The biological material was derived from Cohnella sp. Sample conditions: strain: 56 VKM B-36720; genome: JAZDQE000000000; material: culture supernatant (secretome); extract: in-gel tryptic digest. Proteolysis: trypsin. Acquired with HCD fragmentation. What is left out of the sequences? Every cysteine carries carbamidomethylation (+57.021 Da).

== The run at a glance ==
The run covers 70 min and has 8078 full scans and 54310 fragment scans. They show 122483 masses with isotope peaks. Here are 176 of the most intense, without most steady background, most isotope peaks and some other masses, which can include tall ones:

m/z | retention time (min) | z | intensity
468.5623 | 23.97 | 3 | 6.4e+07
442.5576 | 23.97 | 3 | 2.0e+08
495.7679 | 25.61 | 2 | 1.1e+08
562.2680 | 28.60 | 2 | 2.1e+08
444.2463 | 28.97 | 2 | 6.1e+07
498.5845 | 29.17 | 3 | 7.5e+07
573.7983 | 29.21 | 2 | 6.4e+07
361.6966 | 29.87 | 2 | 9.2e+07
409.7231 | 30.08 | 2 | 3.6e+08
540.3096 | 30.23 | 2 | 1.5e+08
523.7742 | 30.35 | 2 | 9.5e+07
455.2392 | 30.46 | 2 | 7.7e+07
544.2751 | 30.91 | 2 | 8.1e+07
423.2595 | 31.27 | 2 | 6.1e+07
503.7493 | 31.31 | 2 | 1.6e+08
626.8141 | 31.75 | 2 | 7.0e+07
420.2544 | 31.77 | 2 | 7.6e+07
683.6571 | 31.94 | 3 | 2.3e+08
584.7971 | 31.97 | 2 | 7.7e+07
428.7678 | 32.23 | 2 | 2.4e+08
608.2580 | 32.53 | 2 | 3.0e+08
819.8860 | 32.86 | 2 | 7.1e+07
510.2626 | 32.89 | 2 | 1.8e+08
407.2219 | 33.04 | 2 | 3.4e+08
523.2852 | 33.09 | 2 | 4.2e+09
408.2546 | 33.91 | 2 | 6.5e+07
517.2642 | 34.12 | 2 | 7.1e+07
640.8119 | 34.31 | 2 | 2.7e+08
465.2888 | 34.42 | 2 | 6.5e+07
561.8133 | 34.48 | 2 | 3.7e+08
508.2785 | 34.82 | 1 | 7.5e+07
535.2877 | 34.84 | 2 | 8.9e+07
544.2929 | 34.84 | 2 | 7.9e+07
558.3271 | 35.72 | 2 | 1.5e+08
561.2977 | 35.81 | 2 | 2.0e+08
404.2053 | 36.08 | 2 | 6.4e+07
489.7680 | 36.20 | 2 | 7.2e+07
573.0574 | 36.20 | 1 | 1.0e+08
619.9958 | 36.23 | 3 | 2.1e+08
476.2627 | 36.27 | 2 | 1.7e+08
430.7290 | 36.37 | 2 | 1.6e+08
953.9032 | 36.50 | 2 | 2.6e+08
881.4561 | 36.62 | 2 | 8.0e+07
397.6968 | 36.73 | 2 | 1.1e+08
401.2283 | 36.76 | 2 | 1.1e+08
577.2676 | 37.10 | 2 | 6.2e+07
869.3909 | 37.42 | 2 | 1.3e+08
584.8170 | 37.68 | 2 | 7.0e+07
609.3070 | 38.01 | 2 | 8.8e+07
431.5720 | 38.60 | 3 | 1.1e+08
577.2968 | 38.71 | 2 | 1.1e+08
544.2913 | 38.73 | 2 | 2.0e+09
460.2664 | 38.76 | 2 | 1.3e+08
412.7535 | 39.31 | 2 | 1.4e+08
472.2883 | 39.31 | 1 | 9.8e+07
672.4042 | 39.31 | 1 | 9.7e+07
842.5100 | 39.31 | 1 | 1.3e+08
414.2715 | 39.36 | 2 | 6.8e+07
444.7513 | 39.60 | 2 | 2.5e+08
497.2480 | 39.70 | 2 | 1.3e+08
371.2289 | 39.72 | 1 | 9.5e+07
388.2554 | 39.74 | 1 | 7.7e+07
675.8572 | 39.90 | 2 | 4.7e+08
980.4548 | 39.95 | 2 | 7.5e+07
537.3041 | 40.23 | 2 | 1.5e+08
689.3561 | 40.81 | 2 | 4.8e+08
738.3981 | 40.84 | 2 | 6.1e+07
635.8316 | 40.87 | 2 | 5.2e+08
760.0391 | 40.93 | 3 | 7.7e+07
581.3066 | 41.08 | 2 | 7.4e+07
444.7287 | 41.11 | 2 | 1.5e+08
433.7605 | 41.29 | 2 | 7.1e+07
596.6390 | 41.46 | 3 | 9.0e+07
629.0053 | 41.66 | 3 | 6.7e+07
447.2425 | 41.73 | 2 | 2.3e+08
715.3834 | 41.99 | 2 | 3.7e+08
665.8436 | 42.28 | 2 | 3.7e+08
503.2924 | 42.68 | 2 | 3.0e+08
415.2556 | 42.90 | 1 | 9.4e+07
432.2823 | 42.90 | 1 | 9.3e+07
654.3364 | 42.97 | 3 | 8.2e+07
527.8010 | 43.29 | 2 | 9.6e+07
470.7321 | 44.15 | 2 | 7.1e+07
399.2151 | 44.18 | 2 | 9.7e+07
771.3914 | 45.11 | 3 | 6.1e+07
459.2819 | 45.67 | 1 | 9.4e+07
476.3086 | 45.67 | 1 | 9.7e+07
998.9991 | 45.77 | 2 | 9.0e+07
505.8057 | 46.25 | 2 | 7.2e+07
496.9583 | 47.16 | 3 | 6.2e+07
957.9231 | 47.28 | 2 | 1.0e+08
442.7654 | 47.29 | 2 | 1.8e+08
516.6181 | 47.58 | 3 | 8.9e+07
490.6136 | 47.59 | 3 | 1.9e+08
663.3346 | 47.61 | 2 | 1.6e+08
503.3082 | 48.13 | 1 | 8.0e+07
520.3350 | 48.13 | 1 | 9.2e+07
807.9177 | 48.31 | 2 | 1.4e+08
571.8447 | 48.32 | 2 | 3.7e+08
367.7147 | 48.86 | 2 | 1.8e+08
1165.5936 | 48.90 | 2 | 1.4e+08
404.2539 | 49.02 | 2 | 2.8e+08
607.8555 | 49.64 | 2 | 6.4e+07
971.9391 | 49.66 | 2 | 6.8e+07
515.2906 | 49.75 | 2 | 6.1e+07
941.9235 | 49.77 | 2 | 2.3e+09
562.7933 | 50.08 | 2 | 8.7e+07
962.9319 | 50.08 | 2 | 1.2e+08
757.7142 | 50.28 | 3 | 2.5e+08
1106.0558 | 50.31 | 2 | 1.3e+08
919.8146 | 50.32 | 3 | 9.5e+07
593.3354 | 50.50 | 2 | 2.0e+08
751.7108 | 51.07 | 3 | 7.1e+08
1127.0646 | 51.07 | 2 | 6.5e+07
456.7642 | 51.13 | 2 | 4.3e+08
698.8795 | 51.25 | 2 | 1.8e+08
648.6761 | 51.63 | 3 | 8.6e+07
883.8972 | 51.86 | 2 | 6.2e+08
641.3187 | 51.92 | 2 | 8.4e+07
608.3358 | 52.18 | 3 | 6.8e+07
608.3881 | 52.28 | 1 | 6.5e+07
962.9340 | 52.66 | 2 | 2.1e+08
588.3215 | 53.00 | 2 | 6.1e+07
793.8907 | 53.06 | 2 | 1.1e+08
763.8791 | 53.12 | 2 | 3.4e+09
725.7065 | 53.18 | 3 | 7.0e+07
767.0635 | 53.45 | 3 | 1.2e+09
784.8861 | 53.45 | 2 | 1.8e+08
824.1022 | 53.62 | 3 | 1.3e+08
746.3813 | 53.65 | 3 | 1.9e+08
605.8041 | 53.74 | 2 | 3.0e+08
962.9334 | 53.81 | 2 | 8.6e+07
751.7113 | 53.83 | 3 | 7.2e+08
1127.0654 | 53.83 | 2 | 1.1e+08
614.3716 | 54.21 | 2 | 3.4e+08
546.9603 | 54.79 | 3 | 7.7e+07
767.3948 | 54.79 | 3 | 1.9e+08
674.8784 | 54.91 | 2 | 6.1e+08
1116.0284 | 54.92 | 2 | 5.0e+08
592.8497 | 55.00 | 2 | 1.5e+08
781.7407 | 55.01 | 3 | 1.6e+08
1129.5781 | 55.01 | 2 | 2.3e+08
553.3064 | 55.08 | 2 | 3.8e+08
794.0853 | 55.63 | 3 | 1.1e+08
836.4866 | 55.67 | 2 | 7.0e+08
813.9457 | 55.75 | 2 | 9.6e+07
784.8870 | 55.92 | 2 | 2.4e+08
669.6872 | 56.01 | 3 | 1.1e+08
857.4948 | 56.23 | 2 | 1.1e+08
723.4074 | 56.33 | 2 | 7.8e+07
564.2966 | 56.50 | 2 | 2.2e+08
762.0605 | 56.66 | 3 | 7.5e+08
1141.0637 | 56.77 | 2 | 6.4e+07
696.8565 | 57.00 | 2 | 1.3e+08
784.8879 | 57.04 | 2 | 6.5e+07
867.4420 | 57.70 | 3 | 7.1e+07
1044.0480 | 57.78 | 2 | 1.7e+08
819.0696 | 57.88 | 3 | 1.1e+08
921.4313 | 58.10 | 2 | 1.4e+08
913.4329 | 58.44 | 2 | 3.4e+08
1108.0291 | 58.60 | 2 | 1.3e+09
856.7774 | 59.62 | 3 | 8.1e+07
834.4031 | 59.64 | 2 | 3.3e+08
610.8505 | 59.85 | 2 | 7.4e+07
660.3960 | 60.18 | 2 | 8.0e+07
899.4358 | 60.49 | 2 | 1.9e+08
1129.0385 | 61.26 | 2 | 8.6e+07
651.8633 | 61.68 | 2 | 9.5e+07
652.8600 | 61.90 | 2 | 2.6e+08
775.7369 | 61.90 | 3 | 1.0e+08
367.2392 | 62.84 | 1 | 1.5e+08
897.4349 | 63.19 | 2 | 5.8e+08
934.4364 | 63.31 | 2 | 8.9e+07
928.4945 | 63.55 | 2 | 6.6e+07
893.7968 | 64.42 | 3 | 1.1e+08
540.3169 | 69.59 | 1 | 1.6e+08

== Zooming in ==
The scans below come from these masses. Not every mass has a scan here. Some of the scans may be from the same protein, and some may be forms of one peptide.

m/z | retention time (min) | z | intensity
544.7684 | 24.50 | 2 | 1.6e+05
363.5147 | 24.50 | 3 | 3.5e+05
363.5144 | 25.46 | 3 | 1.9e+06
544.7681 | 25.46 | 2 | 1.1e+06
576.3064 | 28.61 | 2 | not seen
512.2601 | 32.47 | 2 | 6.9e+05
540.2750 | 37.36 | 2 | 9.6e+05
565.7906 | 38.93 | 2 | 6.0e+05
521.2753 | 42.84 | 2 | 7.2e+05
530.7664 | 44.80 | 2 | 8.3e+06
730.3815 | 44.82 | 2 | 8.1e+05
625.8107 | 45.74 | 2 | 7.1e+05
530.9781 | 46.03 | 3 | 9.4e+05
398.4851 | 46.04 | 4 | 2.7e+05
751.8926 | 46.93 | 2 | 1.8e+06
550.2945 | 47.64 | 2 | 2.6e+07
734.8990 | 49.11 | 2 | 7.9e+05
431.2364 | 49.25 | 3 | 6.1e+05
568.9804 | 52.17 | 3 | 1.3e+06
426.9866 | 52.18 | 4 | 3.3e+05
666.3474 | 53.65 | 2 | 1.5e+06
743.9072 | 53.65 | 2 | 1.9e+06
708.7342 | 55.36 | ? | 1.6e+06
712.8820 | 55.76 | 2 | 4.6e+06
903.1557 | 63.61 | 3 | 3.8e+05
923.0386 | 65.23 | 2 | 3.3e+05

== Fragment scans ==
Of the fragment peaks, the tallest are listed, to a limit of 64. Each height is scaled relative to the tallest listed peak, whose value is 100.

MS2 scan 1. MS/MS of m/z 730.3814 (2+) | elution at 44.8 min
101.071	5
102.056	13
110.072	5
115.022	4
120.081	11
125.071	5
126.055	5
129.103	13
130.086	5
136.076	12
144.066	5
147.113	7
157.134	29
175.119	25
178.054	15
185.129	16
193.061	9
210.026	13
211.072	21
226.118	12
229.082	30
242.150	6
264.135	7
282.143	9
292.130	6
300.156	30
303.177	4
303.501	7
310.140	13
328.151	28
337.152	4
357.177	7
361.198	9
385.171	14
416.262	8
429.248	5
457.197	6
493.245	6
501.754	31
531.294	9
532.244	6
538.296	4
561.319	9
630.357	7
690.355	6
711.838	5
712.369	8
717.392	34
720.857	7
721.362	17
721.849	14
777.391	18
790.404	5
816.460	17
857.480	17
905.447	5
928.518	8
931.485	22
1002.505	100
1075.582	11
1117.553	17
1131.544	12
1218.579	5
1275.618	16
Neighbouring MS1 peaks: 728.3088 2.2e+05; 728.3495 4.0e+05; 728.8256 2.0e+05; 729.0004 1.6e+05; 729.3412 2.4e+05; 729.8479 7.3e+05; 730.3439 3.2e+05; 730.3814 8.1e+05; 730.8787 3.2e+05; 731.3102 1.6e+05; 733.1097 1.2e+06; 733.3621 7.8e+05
Leading candidate: ALGTDADVSVDLQR, high, 90%
Source protein: Stp1/IreP family PP2C-type Ser/Thr phosphatase (KB449_15635, A0ABT6TIM9, Cohnella hashimotonis)
What each peak is:
m/z 175.119: y(1)
m/z 303.177: y(2)
m/z 416.262: y(3)
m/z 531.294: y(4)
m/z 630.357: y(5)
m/z 717.392: y(6)
m/z 816.460: y(7)
m/z 931.485: y(8)
m/z 1117.553: y(10)
m/z 1275.618: y(12)
m/z 185.129: b(2)
m/z 242.150: b(3)
m/z 493.245: y(9)-NH3 2+
m/z 157.134: a(2)
m/z 721.362: parent-H2O 2+
m/z 357.177: internal-DLQ
m/z 101.071: imm(Q)

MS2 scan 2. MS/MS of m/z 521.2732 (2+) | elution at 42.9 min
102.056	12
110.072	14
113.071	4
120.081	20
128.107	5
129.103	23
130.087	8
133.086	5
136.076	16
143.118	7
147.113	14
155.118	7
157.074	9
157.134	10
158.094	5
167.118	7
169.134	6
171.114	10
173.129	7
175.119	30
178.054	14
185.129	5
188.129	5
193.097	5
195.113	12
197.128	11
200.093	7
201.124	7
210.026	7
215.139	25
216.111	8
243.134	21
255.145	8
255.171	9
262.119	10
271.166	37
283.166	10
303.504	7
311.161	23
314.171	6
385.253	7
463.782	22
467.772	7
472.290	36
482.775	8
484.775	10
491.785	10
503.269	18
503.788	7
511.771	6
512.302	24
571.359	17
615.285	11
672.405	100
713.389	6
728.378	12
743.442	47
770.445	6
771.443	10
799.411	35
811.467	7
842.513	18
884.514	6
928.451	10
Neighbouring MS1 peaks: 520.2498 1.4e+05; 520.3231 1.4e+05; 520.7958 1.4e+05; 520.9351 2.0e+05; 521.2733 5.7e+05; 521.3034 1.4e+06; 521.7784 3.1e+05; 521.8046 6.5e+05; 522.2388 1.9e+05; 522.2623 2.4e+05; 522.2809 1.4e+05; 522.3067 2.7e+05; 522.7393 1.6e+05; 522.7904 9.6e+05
Leading candidate: LEALNYYR, very high, 99%
Source protein: YpdA family putative bacillithiol disulfide reductase (KB449_35370, A0ABT6TU63, Cohnella hashimotonis)
What each peak is:
m/z 175.119: y(1)
m/z 615.285: y(4)
m/z 728.378: y(5)
m/z 799.411: y(6)
m/z 928.451: y(7)
m/z 243.134: b(2)
m/z 314.171: b(3)
m/z 158.094: y(1)-NH3
m/z 215.139: a(2)
m/z 102.056: imm(E)
m/z 136.076: imm(Y)

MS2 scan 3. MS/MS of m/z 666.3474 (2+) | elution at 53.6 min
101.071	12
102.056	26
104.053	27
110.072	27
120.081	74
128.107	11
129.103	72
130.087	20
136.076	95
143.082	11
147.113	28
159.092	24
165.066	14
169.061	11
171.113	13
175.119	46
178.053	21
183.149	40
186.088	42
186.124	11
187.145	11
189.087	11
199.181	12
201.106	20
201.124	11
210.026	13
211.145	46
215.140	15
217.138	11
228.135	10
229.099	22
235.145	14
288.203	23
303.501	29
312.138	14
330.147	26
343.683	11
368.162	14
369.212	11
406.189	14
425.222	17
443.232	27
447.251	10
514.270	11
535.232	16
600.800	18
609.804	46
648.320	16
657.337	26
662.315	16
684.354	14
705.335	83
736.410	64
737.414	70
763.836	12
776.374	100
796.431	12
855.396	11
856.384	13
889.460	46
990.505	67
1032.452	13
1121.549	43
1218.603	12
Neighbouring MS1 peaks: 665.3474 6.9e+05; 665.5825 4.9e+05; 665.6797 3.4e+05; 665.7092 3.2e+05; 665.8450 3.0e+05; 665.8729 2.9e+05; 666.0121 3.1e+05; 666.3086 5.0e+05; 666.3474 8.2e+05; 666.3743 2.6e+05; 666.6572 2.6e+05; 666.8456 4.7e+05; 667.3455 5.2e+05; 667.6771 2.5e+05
Leading candidate: LPMTLAGLEACR, very high, 99%
Source protein: Probable transaldolase (fsa, A0ABT6TH84, Cohnella hashimotonis)
What each peak is:
m/z 175.119: y(1)
m/z 406.189: y(3)
m/z 535.232: y(4)
m/z 648.320: y(5)
m/z 705.335: y(6)
m/z 776.374: y(7)
m/z 889.460: y(8)
m/z 990.505: y(9)
m/z 1121.549: y(10)
m/z 1218.603: y(11)
m/z 609.804: y(11) 2+
m/z 211.145: b(2)
m/z 443.232: b(4)
m/z 600.800: y(11)-H2O 2+
m/z 425.222: b(4)-H2O
m/z 183.149: a(2)
m/z 657.337: parent-H2O 2+
m/z 312.138: internal-PMT-H2O
m/z 330.147: internal-PMT
m/z 514.270: internal-PMTLA
m/z 102.056: imm(E)
m/z 104.053: imm(M)

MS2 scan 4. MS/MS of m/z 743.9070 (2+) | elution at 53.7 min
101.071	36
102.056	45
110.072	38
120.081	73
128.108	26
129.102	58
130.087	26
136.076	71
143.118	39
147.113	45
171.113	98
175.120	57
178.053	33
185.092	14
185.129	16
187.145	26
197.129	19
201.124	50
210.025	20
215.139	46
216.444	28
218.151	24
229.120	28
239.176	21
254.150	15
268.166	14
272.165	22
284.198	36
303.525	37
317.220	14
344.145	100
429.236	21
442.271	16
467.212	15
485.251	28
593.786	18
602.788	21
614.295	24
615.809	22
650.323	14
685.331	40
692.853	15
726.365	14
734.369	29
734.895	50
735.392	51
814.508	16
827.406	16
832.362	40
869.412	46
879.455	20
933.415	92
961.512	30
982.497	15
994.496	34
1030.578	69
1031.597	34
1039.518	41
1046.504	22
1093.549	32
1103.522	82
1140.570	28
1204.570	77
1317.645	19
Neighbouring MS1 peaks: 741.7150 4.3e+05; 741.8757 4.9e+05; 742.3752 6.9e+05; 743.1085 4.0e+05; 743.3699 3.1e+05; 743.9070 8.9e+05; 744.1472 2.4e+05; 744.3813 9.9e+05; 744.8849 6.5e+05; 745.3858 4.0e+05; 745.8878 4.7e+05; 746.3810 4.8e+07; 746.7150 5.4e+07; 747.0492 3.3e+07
Leading candidate: LDDISEDGVLLVAK, very high, 99%
Source protein: Probable transaldolase (fsa, A0ABT6TH84, Cohnella hashimotonis)
What each peak is:
m/z 147.113: y(1)
m/z 218.151: y(2)
m/z 317.220: y(3)
m/z 814.508: y(8)
m/z 1030.578: y(10)
m/z 229.120: b(2)
m/z 344.145: b(3)
m/z 129.102: y(1)-H2O
m/z 130.087: y(1)-NH3
m/z 201.124: a(2)
m/z 734.895: parent-H2O 2+
m/z 735.392: parent-NH3 2+
m/z 284.198: internal-LVA
m/z 102.056: imm(E)

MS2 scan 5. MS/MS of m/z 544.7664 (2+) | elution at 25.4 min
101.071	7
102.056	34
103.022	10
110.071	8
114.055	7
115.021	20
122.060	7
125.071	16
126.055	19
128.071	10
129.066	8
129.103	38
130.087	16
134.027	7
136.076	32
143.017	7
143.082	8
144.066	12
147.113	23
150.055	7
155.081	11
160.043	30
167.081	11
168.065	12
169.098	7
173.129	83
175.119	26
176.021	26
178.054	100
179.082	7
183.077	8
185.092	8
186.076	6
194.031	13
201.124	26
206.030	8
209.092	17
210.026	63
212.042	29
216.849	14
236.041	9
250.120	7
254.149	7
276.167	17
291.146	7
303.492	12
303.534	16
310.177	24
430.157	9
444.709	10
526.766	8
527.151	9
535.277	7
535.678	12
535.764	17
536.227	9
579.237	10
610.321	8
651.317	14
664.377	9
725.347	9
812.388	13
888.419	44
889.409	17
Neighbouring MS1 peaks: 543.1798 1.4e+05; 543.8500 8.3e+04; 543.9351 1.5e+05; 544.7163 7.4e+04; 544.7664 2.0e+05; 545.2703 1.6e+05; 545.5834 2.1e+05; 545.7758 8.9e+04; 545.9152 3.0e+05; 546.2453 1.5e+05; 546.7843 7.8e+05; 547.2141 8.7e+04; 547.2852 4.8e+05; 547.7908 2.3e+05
Leading candidate: TVYDGKDYK, very high, 99%
Source protein: Copper amine oxidase-like N-terminal domain-containing protein (KB449_28645, A0ABT6TRI6, Cohnella hashimotonis)
What each peak is:
m/z 147.113: y(1)
m/z 310.177: y(2)
m/z 610.321: y(5)
m/z 725.347: y(6)
m/z 888.419: y(7)
m/z 444.709: y(7) 2+
m/z 201.124: b(2)
m/z 129.103: y(1)-H2O
m/z 130.087: y(1)-NH3
m/z 173.129: a(2)
m/z 535.764: parent-H2O 2+
m/z 136.076: imm(Y)

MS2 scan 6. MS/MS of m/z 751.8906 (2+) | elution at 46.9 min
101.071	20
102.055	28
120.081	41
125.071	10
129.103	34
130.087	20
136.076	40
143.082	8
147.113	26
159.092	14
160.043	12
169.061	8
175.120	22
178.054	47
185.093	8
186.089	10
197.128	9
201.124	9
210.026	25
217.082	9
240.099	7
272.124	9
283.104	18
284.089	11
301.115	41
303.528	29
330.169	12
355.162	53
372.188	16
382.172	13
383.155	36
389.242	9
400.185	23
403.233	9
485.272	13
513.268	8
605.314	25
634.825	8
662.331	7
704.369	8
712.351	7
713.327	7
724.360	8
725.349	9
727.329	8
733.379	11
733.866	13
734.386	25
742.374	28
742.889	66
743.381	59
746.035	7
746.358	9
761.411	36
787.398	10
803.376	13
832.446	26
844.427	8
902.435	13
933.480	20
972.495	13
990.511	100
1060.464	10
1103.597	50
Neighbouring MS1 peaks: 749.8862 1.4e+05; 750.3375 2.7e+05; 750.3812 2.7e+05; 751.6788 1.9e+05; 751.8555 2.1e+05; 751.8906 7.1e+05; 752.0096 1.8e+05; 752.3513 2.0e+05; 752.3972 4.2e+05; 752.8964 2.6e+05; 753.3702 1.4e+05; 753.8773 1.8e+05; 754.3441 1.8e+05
Leading candidate: QGDVLGTAGVSELEK, very high, 99%
Source protein: M23 family metallopeptidase (KB449_35410, A0ABT6TTU0, Cohnella hashimotonis)
What each peak is:
m/z 147.113: y(1)
m/z 389.242: y(3)
m/z 605.314: y(5)
m/z 761.411: y(7)
m/z 832.446: y(8)
m/z 933.480: y(9)
m/z 990.511: y(10)
m/z 1103.597: y(11)
m/z 186.089: b(2)
m/z 301.115: b(3)
m/z 400.185: b(4)
m/z 513.268: b(5)
m/z 742.374: b(8)
m/z 129.103: y(1)-H2O
m/z 130.087: y(1)-NH3
m/z 972.495: y(10)-H2O
m/z 169.061: b(2)-NH3
m/z 283.104: b(3)-H2O
m/z 284.089: b(3)-NH3
m/z 382.172: b(4)-H2O
m/z 383.155: b(4)-NH3
m/z 724.360: b(8)-H2O
m/z 725.349: b(8)-NH3
m/z 101.071: a(1)
m/z 372.188: a(4)
m/z 485.272: a(5)
m/z 742.889: parent-H2O 2+
m/z 743.381: parent-NH3 2+
m/z 217.082: internal-SE
m/z 272.124: internal-GDV
m/z 330.169: internal-SEL
m/z 102.055: imm(E)

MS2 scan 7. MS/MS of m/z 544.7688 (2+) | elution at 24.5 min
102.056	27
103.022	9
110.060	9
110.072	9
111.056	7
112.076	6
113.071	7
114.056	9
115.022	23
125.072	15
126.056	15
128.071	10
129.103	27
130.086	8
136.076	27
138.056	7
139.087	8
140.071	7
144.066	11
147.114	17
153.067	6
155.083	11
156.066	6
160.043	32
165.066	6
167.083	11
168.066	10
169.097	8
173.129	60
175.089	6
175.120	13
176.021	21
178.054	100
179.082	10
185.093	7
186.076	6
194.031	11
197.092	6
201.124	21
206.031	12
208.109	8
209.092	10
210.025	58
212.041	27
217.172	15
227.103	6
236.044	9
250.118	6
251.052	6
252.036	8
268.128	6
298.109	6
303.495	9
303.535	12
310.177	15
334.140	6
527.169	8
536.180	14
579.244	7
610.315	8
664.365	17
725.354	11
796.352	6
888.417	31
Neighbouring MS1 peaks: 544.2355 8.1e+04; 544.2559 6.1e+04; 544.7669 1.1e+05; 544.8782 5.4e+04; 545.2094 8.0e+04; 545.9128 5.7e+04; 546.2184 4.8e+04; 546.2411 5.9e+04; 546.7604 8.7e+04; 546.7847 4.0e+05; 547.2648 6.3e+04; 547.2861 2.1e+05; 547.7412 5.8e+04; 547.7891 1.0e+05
The same precursor as scan 5. Shared peaks include scan 5's b(2), y(1), y(2), y(5), y(6) and y(7).
Leading candidate: TVYDGKDYK, very high, 98%
Source protein: Copper amine oxidase-like N-terminal domain-containing protein (KB449_28645, A0ABT6TRI6, Cohnella hashimotonis)
What each peak is:
m/z 147.114: y(1)
m/z 310.177: y(2)
m/z 610.315: y(5)
m/z 725.354: y(6)
m/z 888.417: y(7)
m/z 201.124: b(2)
m/z 129.103: y(1)-H2O
m/z 130.086: y(1)-NH3
m/z 173.129: a(2)
m/z 136.076: imm(Y)

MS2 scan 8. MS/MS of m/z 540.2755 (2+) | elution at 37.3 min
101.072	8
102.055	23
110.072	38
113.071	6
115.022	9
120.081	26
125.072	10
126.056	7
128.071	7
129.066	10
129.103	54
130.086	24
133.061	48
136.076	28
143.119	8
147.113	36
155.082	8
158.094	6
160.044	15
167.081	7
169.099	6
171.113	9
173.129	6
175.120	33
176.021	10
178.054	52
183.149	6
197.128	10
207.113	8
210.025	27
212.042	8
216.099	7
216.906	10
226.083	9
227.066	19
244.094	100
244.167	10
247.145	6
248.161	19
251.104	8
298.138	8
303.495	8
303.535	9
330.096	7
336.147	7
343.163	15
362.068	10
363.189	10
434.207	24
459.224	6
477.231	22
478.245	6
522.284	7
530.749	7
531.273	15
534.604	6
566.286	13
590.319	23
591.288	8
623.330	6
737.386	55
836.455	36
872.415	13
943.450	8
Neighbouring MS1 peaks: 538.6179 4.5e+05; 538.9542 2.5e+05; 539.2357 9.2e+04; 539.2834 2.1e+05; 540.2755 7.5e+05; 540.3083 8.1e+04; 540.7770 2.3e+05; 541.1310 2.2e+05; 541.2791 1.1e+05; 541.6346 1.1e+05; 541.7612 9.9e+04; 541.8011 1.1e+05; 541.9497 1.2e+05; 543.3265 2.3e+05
Leading candidate: DQVFINDTK, very high, 99%
Source protein: DUF1641 domain-containing protein (KB449_34310, A0ABT6TTK9, Cohnella hashimotonis)
What each peak is:
m/z 147.113: y(1)
m/z 248.161: y(2)
m/z 363.189: y(3)
m/z 477.231: y(4)
m/z 590.319: y(5)
m/z 737.386: y(6)
m/z 836.455: y(7)
m/z 244.094: b(2)
m/z 343.163: b(3)
m/z 129.103: y(1)-H2O
m/z 130.086: y(1)-NH3
m/z 459.224: y(4)-H2O
m/z 226.083: b(2)-H2O
m/z 227.066: b(2)-NH3
m/z 216.099: a(2)
m/z 531.273: parent-H2O 2+
m/z 101.072: imm(Q)
m/z 120.081: imm(F)

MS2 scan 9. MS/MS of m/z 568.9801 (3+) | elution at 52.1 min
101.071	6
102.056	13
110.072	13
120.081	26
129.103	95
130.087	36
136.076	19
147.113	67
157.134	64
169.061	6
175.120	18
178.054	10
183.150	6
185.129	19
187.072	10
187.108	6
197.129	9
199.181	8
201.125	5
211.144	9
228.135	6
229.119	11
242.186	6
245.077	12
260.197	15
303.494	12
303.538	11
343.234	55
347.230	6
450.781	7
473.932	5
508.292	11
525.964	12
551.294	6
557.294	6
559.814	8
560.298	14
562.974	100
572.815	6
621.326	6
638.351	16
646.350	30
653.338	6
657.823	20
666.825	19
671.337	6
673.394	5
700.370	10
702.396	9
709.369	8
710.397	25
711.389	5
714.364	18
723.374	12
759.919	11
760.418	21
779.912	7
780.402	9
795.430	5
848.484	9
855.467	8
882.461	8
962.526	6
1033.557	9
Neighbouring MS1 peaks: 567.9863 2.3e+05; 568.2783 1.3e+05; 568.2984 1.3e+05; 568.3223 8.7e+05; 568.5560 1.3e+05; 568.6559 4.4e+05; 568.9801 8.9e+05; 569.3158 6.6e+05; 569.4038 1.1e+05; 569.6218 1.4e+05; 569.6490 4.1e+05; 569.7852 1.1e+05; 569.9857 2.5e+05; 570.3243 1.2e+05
Leading candidate: EGVKFEDRIEEILK, very high, 99%
Source protein: Probable transaldolase (fsa, A0ABT6TH84, Cohnella hashimotonis)
What each peak is:
m/z 147.113: y(1)
m/z 260.197: y(2)
m/z 450.781: y(7) 2+
m/z 508.292: y(8) 2+
m/z 572.815: y(9) 2+
m/z 646.350: y(10) 2+
m/z 710.397: y(11) 2+
m/z 473.932: y(11) 3+
m/z 525.964: y(13) 3+
m/z 187.072: b(2)
m/z 666.825: b(11) 2+
m/z 723.374: b(12) 2+
m/z 779.912: b(13) 2+
m/z 129.103: y(1)-H2O
m/z 130.087: y(1)-NH3
m/z 242.186: y(2)-H2O
m/z 169.061: b(2)-H2O
m/z 657.823: b(11)-H2O 2+
m/z 714.364: b(12)-H2O 2+
m/z 102.056: a(1)
m/z 562.974: parent-H2O 3+
m/z 245.077: internal-ED
m/z 120.081: imm(F)

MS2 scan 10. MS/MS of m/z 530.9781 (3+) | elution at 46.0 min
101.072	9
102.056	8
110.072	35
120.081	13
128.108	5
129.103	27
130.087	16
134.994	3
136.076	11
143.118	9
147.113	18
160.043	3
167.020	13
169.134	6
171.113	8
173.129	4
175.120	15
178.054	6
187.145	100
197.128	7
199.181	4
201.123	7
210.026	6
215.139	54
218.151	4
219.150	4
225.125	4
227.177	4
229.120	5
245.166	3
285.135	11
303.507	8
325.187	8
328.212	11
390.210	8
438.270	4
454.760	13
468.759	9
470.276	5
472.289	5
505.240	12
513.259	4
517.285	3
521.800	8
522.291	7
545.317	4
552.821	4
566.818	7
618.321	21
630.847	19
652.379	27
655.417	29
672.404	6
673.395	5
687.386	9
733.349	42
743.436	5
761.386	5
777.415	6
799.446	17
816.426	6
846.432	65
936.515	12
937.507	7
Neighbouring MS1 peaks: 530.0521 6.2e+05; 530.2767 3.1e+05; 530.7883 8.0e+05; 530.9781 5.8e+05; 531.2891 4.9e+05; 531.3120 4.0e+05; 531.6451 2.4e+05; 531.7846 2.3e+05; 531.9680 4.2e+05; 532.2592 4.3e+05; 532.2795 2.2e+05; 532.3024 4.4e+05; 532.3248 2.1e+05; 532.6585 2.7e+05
Leading candidate: GLIRPDFHPVQLAK, very high, 99%
Source protein: Indole-3-glycerol phosphate synthase (trpC, A0ABT6TF75, Cohnella hashimotonis)
What each peak is:
m/z 147.113: y(1)
m/z 218.151: y(2)
m/z 655.417: y(6)
m/z 328.212: y(6) 2+
m/z 470.276: y(8) 2+
m/z 171.113: b(2)
m/z 652.379: b(6)
m/z 799.446: b(7)
m/z 936.515: b(8)
m/z 468.759: b(8) 2+
m/z 517.285: b(9) 2+
m/z 566.818: b(10) 2+
m/z 630.847: b(11) 2+
m/z 687.386: b(12) 2+
m/z 129.103: y(1)-H2O
m/z 130.087: y(1)-NH3
m/z 201.123: y(2)-NH3
m/z 143.118: a(2)
m/z 325.187: internal-PVQ
m/z 438.270: internal-PVQL
m/z 101.072: imm(Q)
m/z 110.072: imm(H)
m/z 120.081: imm(F)

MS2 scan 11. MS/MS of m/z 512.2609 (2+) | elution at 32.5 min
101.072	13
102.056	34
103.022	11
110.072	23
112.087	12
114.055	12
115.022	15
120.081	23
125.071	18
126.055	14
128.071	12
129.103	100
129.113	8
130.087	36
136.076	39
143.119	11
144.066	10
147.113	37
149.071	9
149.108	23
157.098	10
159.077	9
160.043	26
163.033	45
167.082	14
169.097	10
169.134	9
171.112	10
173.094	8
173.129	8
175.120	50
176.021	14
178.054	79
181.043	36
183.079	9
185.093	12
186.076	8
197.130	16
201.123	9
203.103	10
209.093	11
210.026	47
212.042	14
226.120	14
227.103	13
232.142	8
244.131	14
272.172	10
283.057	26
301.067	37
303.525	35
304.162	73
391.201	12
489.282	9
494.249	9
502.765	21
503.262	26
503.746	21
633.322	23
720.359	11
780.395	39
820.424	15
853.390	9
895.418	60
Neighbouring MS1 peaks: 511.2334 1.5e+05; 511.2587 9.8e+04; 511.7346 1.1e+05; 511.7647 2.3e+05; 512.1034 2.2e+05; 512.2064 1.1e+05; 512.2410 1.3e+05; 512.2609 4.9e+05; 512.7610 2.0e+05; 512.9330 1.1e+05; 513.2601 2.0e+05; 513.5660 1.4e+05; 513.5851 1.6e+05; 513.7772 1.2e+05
Leading candidate: KDFTIDER, very high, 99%
Source protein: Indole-3-glycerol phosphate synthase (trpC, A0ABT6TF75, Cohnella hashimotonis)
What each peak is:
m/z 175.120: y(1)
m/z 304.162: y(2)
m/z 633.322: y(5)
m/z 780.395: y(6)
m/z 895.418: y(7)
m/z 244.131: b(2)
m/z 391.201: b(3)
m/z 720.359: b(6)
m/z 226.120: b(2)-H2O
m/z 227.103: b(2)-NH3
m/z 503.262: parent-H2O 2+
m/z 503.746: parent-NH3 2+
m/z 102.056: imm(E)
m/z 112.087: imm(R-NH3)
m/z 120.081: imm(F)
m/z 129.113: imm(R)

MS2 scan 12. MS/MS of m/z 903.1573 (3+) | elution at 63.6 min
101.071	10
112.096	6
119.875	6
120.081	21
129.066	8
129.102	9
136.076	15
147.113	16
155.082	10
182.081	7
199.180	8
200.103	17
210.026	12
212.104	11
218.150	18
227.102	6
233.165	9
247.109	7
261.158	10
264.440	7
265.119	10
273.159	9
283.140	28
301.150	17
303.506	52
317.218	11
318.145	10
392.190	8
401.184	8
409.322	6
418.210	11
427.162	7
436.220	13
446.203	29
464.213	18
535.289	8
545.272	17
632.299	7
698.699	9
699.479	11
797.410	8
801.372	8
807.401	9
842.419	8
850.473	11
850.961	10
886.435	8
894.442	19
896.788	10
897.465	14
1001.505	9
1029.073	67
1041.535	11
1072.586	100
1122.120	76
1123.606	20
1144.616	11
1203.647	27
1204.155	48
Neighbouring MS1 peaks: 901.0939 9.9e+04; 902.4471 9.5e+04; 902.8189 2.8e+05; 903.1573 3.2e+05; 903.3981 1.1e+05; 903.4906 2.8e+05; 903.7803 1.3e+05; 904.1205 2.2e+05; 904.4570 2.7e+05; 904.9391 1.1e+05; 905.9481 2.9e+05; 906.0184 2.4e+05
Leading candidate: AGATYVSPFLGRLDDISEDGVLLVAK via the M+1 peak, high, 90%
Source protein: Probable transaldolase (fsa, A0ABT6TH84, Cohnella hashimotonis)
What each peak is:
m/z 147.113: y(1)
m/z 218.150: y(2)
m/z 317.218: y(3)
m/z 699.479: y(7)
m/z 850.473: y(16) 2+
m/z 1029.073: y(19) 2+
m/z 1072.586: y(20) 2+
m/z 1122.120: y(21) 2+
m/z 1203.647: y(22) 2+
m/z 129.066: b(2)
m/z 200.103: b(3)
m/z 301.150: b(4)
m/z 464.213: b(5)
m/z 894.442: b(9)
m/z 129.102: y(1)-H2O
m/z 283.140: b(4)-H2O
m/z 446.203: b(5)-H2O
m/z 545.272: b(6)-H2O
m/z 632.299: b(7)-H2O
m/z 101.071: a(2)
m/z 273.159: a(4)
m/z 436.220: a(5)
m/z 233.165: internal-FL-CO
m/z 247.109: internal-TY-H2O
m/z 261.158: internal-FL
m/z 265.119: internal-TY
m/z 120.081: imm(F)
m/z 136.076: imm(Y)
m/z 1204.155: y(22) 2+ iso1

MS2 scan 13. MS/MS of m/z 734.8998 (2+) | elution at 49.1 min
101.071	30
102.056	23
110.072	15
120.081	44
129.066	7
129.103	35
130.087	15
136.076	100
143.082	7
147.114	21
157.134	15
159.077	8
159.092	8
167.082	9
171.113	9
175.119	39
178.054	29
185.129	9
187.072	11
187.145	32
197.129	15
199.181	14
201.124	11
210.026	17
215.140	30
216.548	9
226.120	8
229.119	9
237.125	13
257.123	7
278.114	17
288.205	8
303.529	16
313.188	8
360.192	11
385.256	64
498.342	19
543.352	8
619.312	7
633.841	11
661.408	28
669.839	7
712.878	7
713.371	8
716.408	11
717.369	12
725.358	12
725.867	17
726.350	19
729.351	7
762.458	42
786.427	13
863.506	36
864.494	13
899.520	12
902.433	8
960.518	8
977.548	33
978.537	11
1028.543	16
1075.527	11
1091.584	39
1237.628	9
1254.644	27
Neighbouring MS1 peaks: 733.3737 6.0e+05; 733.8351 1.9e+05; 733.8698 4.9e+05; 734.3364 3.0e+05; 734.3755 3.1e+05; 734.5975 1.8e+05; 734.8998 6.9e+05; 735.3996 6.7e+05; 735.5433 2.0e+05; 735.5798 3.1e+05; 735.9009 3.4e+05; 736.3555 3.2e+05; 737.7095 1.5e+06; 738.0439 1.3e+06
Leading candidate: ITYNNTTYLPIR, very high, 99%
Source protein: Copper amine oxidase-like N-terminal domain-containing protein (KB449_28645, A0ABT6TRI6, Cohnella hashimotonis)
What each peak is:
m/z 175.119: y(1)
m/z 288.205: y(2)
m/z 385.256: y(3)
m/z 498.342: y(4)
m/z 661.408: y(5)
m/z 762.458: y(6)
m/z 863.506: y(7)
m/z 977.548: y(8)
m/z 1091.584: y(9)
m/z 1254.644: y(10)
m/z 215.140: b(2)
m/z 960.518: y(8)-NH3
m/z 1237.628: y(10)-NH3
m/z 619.312: y(10)-NH3 2+
m/z 669.839: y(11)-NH3 2+
m/z 197.129: b(2)-H2O
m/z 360.192: b(3)-H2O
m/z 187.145: a(2)
m/z 278.114: internal-YN
m/z 136.076: imm(Y)

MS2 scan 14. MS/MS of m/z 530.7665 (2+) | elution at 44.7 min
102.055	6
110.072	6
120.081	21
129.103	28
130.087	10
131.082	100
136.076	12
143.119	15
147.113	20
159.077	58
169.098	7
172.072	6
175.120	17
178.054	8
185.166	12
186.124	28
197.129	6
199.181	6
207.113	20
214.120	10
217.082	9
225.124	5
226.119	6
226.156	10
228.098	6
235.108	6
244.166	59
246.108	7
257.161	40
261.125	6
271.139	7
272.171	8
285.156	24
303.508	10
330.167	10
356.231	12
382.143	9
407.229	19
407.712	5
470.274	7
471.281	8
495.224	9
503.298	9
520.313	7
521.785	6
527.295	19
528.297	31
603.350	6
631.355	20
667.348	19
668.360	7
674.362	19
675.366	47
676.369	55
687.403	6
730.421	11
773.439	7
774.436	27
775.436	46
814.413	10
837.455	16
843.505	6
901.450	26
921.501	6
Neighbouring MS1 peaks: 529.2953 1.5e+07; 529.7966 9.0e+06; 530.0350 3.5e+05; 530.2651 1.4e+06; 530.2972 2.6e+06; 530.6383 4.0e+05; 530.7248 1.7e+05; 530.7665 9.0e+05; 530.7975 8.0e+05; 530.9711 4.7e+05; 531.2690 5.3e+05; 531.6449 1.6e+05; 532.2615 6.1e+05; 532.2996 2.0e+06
Leading candidate: SASFM[Oxidation]LYPK via the M+1 peak, very high, 99%
Source protein: Copper amine oxidase-like N-terminal domain-containing protein (KB449_28645, A0ABT6TRI6, Cohnella hashimotonis)
What each peak is:
m/z 147.113: y(1)
m/z 244.166: y(2)
m/z 407.229: y(3)
m/z 520.313: y(4)
m/z 667.348: y(5)
m/z 814.413: y(6)
m/z 407.712: y(6) 2+
m/z 901.450: y(7)
m/z 159.077: b(2)
m/z 246.108: b(3)
m/z 129.103: y(1)-H2O
m/z 130.087: y(1)-NH3
m/z 226.156: y(2)-H2O
m/z 603.350: y(5)-CH4SO
m/z 837.455: y(7)-CH4SO
m/z 228.098: b(3)-H2O
m/z 131.082: a(2)
m/z 382.143: internal-SFM[Oxidation]
m/z 495.224: internal-SFM[Oxidation]L
m/z 120.081: imm(F)
m/z 136.076: imm(Y)

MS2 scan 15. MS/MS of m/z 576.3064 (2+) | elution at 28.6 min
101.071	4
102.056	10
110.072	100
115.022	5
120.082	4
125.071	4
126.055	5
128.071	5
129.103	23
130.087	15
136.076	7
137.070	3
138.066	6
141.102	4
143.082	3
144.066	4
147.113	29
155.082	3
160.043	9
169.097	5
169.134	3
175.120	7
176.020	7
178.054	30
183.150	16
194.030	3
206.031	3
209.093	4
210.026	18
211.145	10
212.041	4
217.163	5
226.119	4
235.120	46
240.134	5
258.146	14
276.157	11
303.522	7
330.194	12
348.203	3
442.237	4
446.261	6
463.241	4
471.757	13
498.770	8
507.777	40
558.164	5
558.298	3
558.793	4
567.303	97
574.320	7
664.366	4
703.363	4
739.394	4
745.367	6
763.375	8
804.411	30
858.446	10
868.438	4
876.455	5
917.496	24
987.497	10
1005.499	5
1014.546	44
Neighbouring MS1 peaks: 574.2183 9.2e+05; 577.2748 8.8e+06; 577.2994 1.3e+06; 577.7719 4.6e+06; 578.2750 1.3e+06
Leading candidate: unknown

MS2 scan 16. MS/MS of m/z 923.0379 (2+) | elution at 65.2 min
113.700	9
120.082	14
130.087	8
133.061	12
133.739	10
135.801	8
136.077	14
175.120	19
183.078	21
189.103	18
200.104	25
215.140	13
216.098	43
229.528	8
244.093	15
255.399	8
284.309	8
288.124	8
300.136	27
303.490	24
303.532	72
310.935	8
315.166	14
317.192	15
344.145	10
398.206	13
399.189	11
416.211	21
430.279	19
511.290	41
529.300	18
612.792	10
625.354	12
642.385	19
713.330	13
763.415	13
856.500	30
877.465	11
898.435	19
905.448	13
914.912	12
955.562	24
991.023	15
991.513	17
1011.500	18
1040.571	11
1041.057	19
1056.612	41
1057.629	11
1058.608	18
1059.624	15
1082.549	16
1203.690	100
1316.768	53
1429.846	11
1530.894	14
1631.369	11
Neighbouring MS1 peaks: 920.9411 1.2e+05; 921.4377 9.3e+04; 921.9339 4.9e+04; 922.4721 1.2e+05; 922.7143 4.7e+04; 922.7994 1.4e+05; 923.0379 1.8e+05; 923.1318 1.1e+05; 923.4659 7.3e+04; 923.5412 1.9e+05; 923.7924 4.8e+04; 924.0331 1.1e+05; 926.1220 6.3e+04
Leading candidate: TNVTLIFTVNQALLAAR, very high, 99%
Source protein: Probable transaldolase (fsa, A0ABT6TH84, Cohnella hashimotonis)
What each peak is:
m/z 175.120: y(1)
m/z 317.192: y(3)
m/z 430.279: y(4)
m/z 856.500: y(8)
m/z 955.562: y(9)
m/z 1056.612: y(10)
m/z 1203.690: y(11)
m/z 1316.768: y(12)
m/z 1429.846: y(13)
m/z 1530.894: y(14)
m/z 216.098: b(2)
m/z 315.166: b(3)
m/z 416.211: b(4)
m/z 529.300: b(5)
m/z 642.385: b(6)
m/z 398.206: b(4)-H2O
m/z 399.189: b(4)-NH3
m/z 511.290: b(5)-H2O
m/z 625.354: b(6)-NH3
m/z 200.104: internal-QA
m/z 215.140: internal-TL
m/z 120.082: imm(F)

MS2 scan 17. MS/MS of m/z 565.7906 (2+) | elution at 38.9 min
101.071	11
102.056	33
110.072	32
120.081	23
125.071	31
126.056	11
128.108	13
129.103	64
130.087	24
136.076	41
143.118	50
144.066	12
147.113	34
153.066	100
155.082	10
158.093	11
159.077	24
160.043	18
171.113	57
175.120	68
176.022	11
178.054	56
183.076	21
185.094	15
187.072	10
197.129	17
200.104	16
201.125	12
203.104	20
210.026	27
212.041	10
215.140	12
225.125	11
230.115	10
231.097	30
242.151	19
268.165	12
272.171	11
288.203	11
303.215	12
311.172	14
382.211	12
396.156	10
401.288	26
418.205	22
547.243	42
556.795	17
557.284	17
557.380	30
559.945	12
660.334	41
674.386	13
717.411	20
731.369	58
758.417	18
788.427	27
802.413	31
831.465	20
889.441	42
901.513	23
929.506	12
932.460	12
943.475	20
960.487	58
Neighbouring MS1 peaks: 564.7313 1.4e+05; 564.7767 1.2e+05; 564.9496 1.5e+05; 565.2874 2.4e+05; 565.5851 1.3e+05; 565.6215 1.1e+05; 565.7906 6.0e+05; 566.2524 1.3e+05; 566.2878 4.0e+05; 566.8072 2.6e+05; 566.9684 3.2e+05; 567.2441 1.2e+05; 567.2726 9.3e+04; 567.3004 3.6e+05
Leading candidate: GLASAAIEAGDR, high, 90%
Source protein: DUF1641 domain-containing protein (KB449_34310, A0ABT6TTK9, Cohnella hashimotonis)
What each peak is:
m/z 175.120: y(1)
m/z 418.205: y(4)
m/z 547.243: y(5)
m/z 660.334: y(6)
m/z 731.369: y(7)
m/z 802.413: y(8)
m/z 889.441: y(9)
m/z 960.487: y(10)
m/z 171.113: b(2)
m/z 242.151: b(3)
m/z 158.093: y(1)-NH3
m/z 311.172: b(4)-H2O
m/z 382.211: b(5)-H2O
m/z 143.118: a(2)
m/z 556.795: parent-H2O 2+
m/z 557.284: parent-NH3 2+
m/z 230.115: internal-ASA
m/z 102.056: imm(E)

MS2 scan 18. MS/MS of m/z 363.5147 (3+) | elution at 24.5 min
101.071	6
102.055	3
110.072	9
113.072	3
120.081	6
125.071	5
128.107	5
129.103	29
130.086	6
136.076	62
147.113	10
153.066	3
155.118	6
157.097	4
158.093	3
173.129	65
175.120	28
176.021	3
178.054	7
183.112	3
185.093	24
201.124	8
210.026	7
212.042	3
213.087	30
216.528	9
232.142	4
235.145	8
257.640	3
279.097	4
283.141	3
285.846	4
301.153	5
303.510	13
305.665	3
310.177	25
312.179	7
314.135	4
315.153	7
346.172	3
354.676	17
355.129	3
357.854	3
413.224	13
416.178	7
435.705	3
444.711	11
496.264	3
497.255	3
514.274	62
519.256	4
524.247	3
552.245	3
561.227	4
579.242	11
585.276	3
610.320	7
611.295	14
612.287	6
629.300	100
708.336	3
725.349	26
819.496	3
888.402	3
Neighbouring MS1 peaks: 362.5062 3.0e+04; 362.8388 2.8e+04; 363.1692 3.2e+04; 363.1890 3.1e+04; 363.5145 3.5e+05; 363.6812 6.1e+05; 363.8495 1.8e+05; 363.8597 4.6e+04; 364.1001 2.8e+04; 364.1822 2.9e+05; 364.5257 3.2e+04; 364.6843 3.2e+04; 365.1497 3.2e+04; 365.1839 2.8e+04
The same neutral mass as scan 7, in a different charge state and at about the same time. Recurring here: scan 7's b(2), y(1), y(2), y(5), y(6) and y(7).
Leading candidate: TVYDGKDYK, very high, 99%
Source protein: Copper amine oxidase-like N-terminal domain-containing protein (KB449_28645, A0ABT6TRI6, Cohnella hashimotonis)
What each peak is:
m/z 147.113: y(1)
m/z 310.177: y(2)
m/z 610.320: y(5)
m/z 305.665: y(5) 2+
m/z 725.349: y(6)
m/z 888.402: y(7)
m/z 444.711: y(7) 2+
m/z 201.124: b(2)
m/z 129.103: y(1)-H2O
m/z 130.086: y(1)-NH3
m/z 435.705: y(7)-H2O 2+
m/z 183.112: b(2)-H2O
m/z 346.172: b(3)-H2O
m/z 173.129: a(2)
m/z 301.153: internal-DGK
m/z 416.178: internal-DGKD
m/z 136.076: imm(Y)

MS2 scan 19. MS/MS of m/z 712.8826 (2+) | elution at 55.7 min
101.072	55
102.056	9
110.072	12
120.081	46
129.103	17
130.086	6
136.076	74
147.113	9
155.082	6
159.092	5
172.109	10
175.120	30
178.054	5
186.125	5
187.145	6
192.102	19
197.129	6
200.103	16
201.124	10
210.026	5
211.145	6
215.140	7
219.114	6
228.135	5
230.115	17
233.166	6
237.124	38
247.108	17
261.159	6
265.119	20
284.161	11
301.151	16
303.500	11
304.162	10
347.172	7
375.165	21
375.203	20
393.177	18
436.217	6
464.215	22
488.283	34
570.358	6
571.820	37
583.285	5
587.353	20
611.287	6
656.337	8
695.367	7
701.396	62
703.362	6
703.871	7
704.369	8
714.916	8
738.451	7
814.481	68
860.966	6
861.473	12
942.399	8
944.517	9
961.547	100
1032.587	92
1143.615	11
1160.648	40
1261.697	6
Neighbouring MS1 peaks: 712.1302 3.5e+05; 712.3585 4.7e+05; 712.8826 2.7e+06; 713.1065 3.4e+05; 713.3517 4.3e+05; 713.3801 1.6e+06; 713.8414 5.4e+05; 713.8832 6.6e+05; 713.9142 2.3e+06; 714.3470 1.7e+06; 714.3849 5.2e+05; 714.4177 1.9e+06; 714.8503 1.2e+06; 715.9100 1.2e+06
Leading candidate: YTQAFLNVLAER, very high, 99%
Source protein: DUF1641 domain-containing protein (KB449_34310, A0ABT6TTK9, Cohnella hashimotonis)
What each peak is:
m/z 175.120: y(1)
m/z 304.162: y(2)
m/z 375.203: y(3)
m/z 488.283: y(4)
m/z 587.353: y(5)
m/z 701.396: y(6)
m/z 814.481: y(7)
m/z 961.547: y(8)
m/z 1032.587: y(9)
m/z 1160.648: y(10)
m/z 1261.697: y(11)
m/z 265.119: b(2)
m/z 393.177: b(3)
m/z 464.215: b(4)
m/z 611.287: b(5)
m/z 944.517: y(8)-NH3
m/z 1143.615: y(10)-NH3
m/z 571.820: y(10)-H2O 2+
m/z 247.108: b(2)-H2O
m/z 375.165: b(3)-H2O
m/z 237.124: a(2)
m/z 436.217: a(4)
m/z 583.285: a(5)
m/z 703.871: parent-H2O 2+
m/z 704.369: parent-NH3 2+
m/z 172.109: internal-QA-CO
m/z 200.103: internal-QA
m/z 219.114: internal-AF
m/z 228.135: internal-LN
m/z 230.115: internal-TQ
m/z 233.166: internal-FL-CO
m/z 261.159: internal-FL
m/z 301.151: internal-TQA
m/z 347.172: internal-QAF
m/z 101.072: imm(Q)
m/z 102.056: imm(E)
m/z 120.081: imm(F)
m/z 136.076: imm(Y)

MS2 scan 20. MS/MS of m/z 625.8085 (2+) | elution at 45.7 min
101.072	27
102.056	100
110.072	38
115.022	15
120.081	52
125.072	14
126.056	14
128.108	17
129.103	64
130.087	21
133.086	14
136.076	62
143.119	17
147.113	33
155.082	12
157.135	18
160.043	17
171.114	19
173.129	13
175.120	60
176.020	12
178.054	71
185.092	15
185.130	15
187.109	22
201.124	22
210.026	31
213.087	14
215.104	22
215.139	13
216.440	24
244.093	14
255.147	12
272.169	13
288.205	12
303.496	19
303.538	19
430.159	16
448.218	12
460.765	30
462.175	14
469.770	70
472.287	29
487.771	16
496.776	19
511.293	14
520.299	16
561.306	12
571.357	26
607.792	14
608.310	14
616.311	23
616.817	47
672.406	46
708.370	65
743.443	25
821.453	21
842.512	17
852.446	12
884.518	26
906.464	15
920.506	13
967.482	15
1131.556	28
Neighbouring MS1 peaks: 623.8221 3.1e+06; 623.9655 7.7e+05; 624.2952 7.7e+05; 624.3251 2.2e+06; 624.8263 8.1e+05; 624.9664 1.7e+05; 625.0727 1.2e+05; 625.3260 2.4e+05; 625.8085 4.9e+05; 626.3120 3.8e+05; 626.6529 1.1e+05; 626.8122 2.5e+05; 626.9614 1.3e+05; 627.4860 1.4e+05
Leading candidate: DANEIFIESGR, high, 90%
Source protein: YpdA family putative bacillithiol disulfide reductase (KB449_35370, A0ABT6TU63, Cohnella hashimotonis)
What each peak is:
m/z 175.120: y(1)
m/z 448.218: y(4)
m/z 561.306: y(5)
m/z 708.370: y(6)
m/z 821.453: y(7)
m/z 430.159: b(4)
m/z 102.056: imm(E)
m/z 120.081: imm(F)

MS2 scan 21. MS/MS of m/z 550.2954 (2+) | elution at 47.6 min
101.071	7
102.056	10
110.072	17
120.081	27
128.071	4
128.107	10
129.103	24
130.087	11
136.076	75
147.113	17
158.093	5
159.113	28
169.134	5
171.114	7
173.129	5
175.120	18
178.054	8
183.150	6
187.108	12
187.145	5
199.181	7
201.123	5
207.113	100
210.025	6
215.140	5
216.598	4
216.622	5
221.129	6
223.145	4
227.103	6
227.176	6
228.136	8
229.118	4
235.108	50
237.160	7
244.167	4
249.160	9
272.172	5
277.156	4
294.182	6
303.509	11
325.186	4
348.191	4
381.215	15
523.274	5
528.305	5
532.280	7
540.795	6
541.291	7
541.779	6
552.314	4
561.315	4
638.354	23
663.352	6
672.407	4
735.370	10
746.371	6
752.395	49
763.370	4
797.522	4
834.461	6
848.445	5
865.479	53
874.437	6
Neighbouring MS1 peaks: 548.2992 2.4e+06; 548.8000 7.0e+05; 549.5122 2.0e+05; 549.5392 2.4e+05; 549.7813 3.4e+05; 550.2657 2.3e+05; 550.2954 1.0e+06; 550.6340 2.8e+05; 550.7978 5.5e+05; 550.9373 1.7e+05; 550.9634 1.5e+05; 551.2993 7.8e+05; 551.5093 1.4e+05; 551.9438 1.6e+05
Leading candidate: AYLNSGLSFK, very high, 98%
Source protein: Copper amine oxidase-like N-terminal domain-containing protein (KB449_28645, A0ABT6TRI6, Cohnella hashimotonis)
What each peak is:
m/z 147.113: y(1)
m/z 294.182: y(2)
m/z 381.215: y(3)
m/z 638.354: y(6)
m/z 752.395: y(7)
m/z 865.479: y(8)
m/z 235.108: b(2)
m/z 348.191: b(3)
m/z 129.103: y(1)-H2O
m/z 130.087: y(1)-NH3
m/z 277.156: y(2)-NH3
m/z 735.370: y(7)-NH3
m/z 848.445: y(8)-NH3
m/z 207.113: a(2)
m/z 541.291: parent-H2O 2+
m/z 541.779: parent-NH3 2+
m/z 171.114: internal-GL
m/z 173.129: internal-LS-CO
m/z 201.123: internal-LS
m/z 228.136: internal-LN
m/z 120.081: imm(F)
m/z 136.076: imm(Y)

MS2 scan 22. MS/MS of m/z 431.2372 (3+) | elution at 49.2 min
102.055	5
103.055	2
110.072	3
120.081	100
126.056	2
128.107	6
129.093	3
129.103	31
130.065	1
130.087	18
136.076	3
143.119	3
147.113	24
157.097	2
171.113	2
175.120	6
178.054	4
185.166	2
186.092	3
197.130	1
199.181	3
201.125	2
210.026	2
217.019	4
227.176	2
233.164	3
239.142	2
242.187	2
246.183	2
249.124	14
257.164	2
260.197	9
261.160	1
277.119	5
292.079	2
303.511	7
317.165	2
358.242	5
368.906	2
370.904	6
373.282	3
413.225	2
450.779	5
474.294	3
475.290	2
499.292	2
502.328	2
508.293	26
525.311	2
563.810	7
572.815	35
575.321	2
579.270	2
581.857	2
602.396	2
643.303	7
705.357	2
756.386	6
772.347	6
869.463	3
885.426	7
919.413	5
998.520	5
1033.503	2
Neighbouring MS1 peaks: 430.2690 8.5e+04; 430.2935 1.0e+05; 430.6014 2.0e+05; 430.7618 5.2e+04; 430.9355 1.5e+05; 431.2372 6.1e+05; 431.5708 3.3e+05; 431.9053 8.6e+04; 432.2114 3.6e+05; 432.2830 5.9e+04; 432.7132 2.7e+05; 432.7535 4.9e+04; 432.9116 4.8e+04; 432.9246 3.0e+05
Relative to scan 9, this peptide measures about 413.23 Da lighter. Shared peaks include that scan's y(1), y(2), y(7) 2+, y(8) 2+ and y(9) 2+.
Leading candidate: FEDRIEEILK, very high, 99%
Source protein: Probable transaldolase (fsa, A0ABT6TH84, Cohnella hashimotonis)
What each peak is:
m/z 147.113: y(1)
m/z 260.197: y(2)
m/z 373.282: y(3)
m/z 502.328: y(4)
m/z 450.779: y(7) 2+
m/z 508.293: y(8) 2+
m/z 572.815: y(9) 2+
m/z 277.119: b(2)
m/z 919.413: b(7)
m/z 129.103: y(1)-H2O
m/z 130.087: y(1)-NH3
m/z 242.187: y(2)-H2O
m/z 499.292: y(8)-H2O 2+
m/z 563.810: y(9)-H2O 2+
m/z 249.124: a(2)
m/z 199.181: internal-IL-CO
m/z 227.176: internal-IL
m/z 102.055: imm(E)
m/z 120.081: imm(F)

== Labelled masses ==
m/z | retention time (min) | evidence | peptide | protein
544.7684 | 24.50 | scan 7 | TVYDGKDYK | Copper amine oxidase-like N-terminal domain-containing protein (A0ABT6TRI6)
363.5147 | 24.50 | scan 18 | TVYDGKDYK | Copper amine oxidase-like N-terminal domain-containing protein (A0ABT6TRI6)
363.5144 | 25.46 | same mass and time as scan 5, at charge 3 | TVYDGKDYK | Copper amine oxidase-like N-terminal domain-containing protein (A0ABT6TRI6)
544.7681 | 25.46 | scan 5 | TVYDGKDYK | Copper amine oxidase-like N-terminal domain-containing protein (A0ABT6TRI6)
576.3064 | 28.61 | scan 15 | unassigned | -
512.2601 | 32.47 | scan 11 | KDFTIDER | trpC
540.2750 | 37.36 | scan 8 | DQVFINDTK | DUF1641 domain-containing protein (A0ABT6TTK9)
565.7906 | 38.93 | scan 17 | GLASAAIEAGDR | DUF1641 domain-containing protein (A0ABT6TTK9)
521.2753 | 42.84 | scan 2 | LEALNYYR | YpdA family putative bacillithiol disulfide reductase (A0ABT6TU63)
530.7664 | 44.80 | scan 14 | SASFM[Oxidation]LYPK via the M+1 peak | Copper amine oxidase-like N-terminal domain-containing protein (A0ABT6TRI6)
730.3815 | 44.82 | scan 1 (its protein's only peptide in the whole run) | ALGTDADVSVDLQR | Stp1/IreP family PP2C-type Ser/Thr phosphatase (A0ABT6TIM9) (rests on one peptide)
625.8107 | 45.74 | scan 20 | DANEIFIESGR | YpdA family putative bacillithiol disulfide reductase (A0ABT6TU63)
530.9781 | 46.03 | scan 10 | GLIRPDFHPVQLAK | trpC
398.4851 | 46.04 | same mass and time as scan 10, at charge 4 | GLIRPDFHPVQLAK | trpC
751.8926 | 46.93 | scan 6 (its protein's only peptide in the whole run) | QGDVLGTAGVSELEK | M23 family metallopeptidase (A0ABT6TTU0) (rests on one peptide)
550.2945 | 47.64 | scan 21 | AYLNSGLSFK | Copper amine oxidase-like N-terminal domain-containing protein (A0ABT6TRI6)
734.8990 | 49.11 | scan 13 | ITYNNTTYLPIR | Copper amine oxidase-like N-terminal domain-containing protein (A0ABT6TRI6)
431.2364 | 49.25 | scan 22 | FEDRIEEILK | fsa
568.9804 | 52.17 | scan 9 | EGVKFEDRIEEILK | fsa
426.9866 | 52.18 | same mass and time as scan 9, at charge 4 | EGVKFEDRIEEILK | fsa
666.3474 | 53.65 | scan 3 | LPMTLAGLEACR | fsa
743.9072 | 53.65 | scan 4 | LDDISEDGVLLVAK | fsa
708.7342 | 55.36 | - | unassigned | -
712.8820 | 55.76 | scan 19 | YTQAFLNVLAER | DUF1641 domain-containing protein (A0ABT6TTK9)
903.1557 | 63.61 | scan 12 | AGATYVSPFLGRLDDISEDGVLLVAK via the M+1 peak | fsa
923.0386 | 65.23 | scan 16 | TNVTLIFTVNQALLAAR | fsa

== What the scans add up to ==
- Scans 2 and 20: 2 peptides of YpdA family putative bacillithiol disulfide reductase (KB449_35370, A0ABT6TU63, Cohnella hashimotonis). These scans cover residues 72-79 and 310-320 of its 336 residues.
- Scans 3, 4, 9, 12, 16 and 22: 6 peptides of Probable transaldolase (fsa, A0ABT6TH84, Cohnella hashimotonis). These scans cover residues 35-48, 91-102 and 111-153 of its 221 residues.
- Scans 5, 7, 13, 14, 18 and 21: 4 peptides of Copper amine oxidase-like N-terminal domain-containing protein (KB449_28645, A0ABT6TRI6, Cohnella hashimotonis). These scans cover residues 36-45, 64-75, 120-128 and 140-148 of its 225 residues.
- Scans 8, 17 and 19: 3 peptides of DUF1641 domain-containing protein (KB449_34310, A0ABT6TTK9, Cohnella hashimotonis). These scans cover residues 65-73, 89-100 and 128-139 of its 143 residues.
- Scans 10 and 11: 2 peptides of Indole-3-glycerol phosphate synthase (trpC, A0ABT6TF75, Cohnella hashimotonis). These scans cover residues 66-79 and 119-126 of its 270 residues.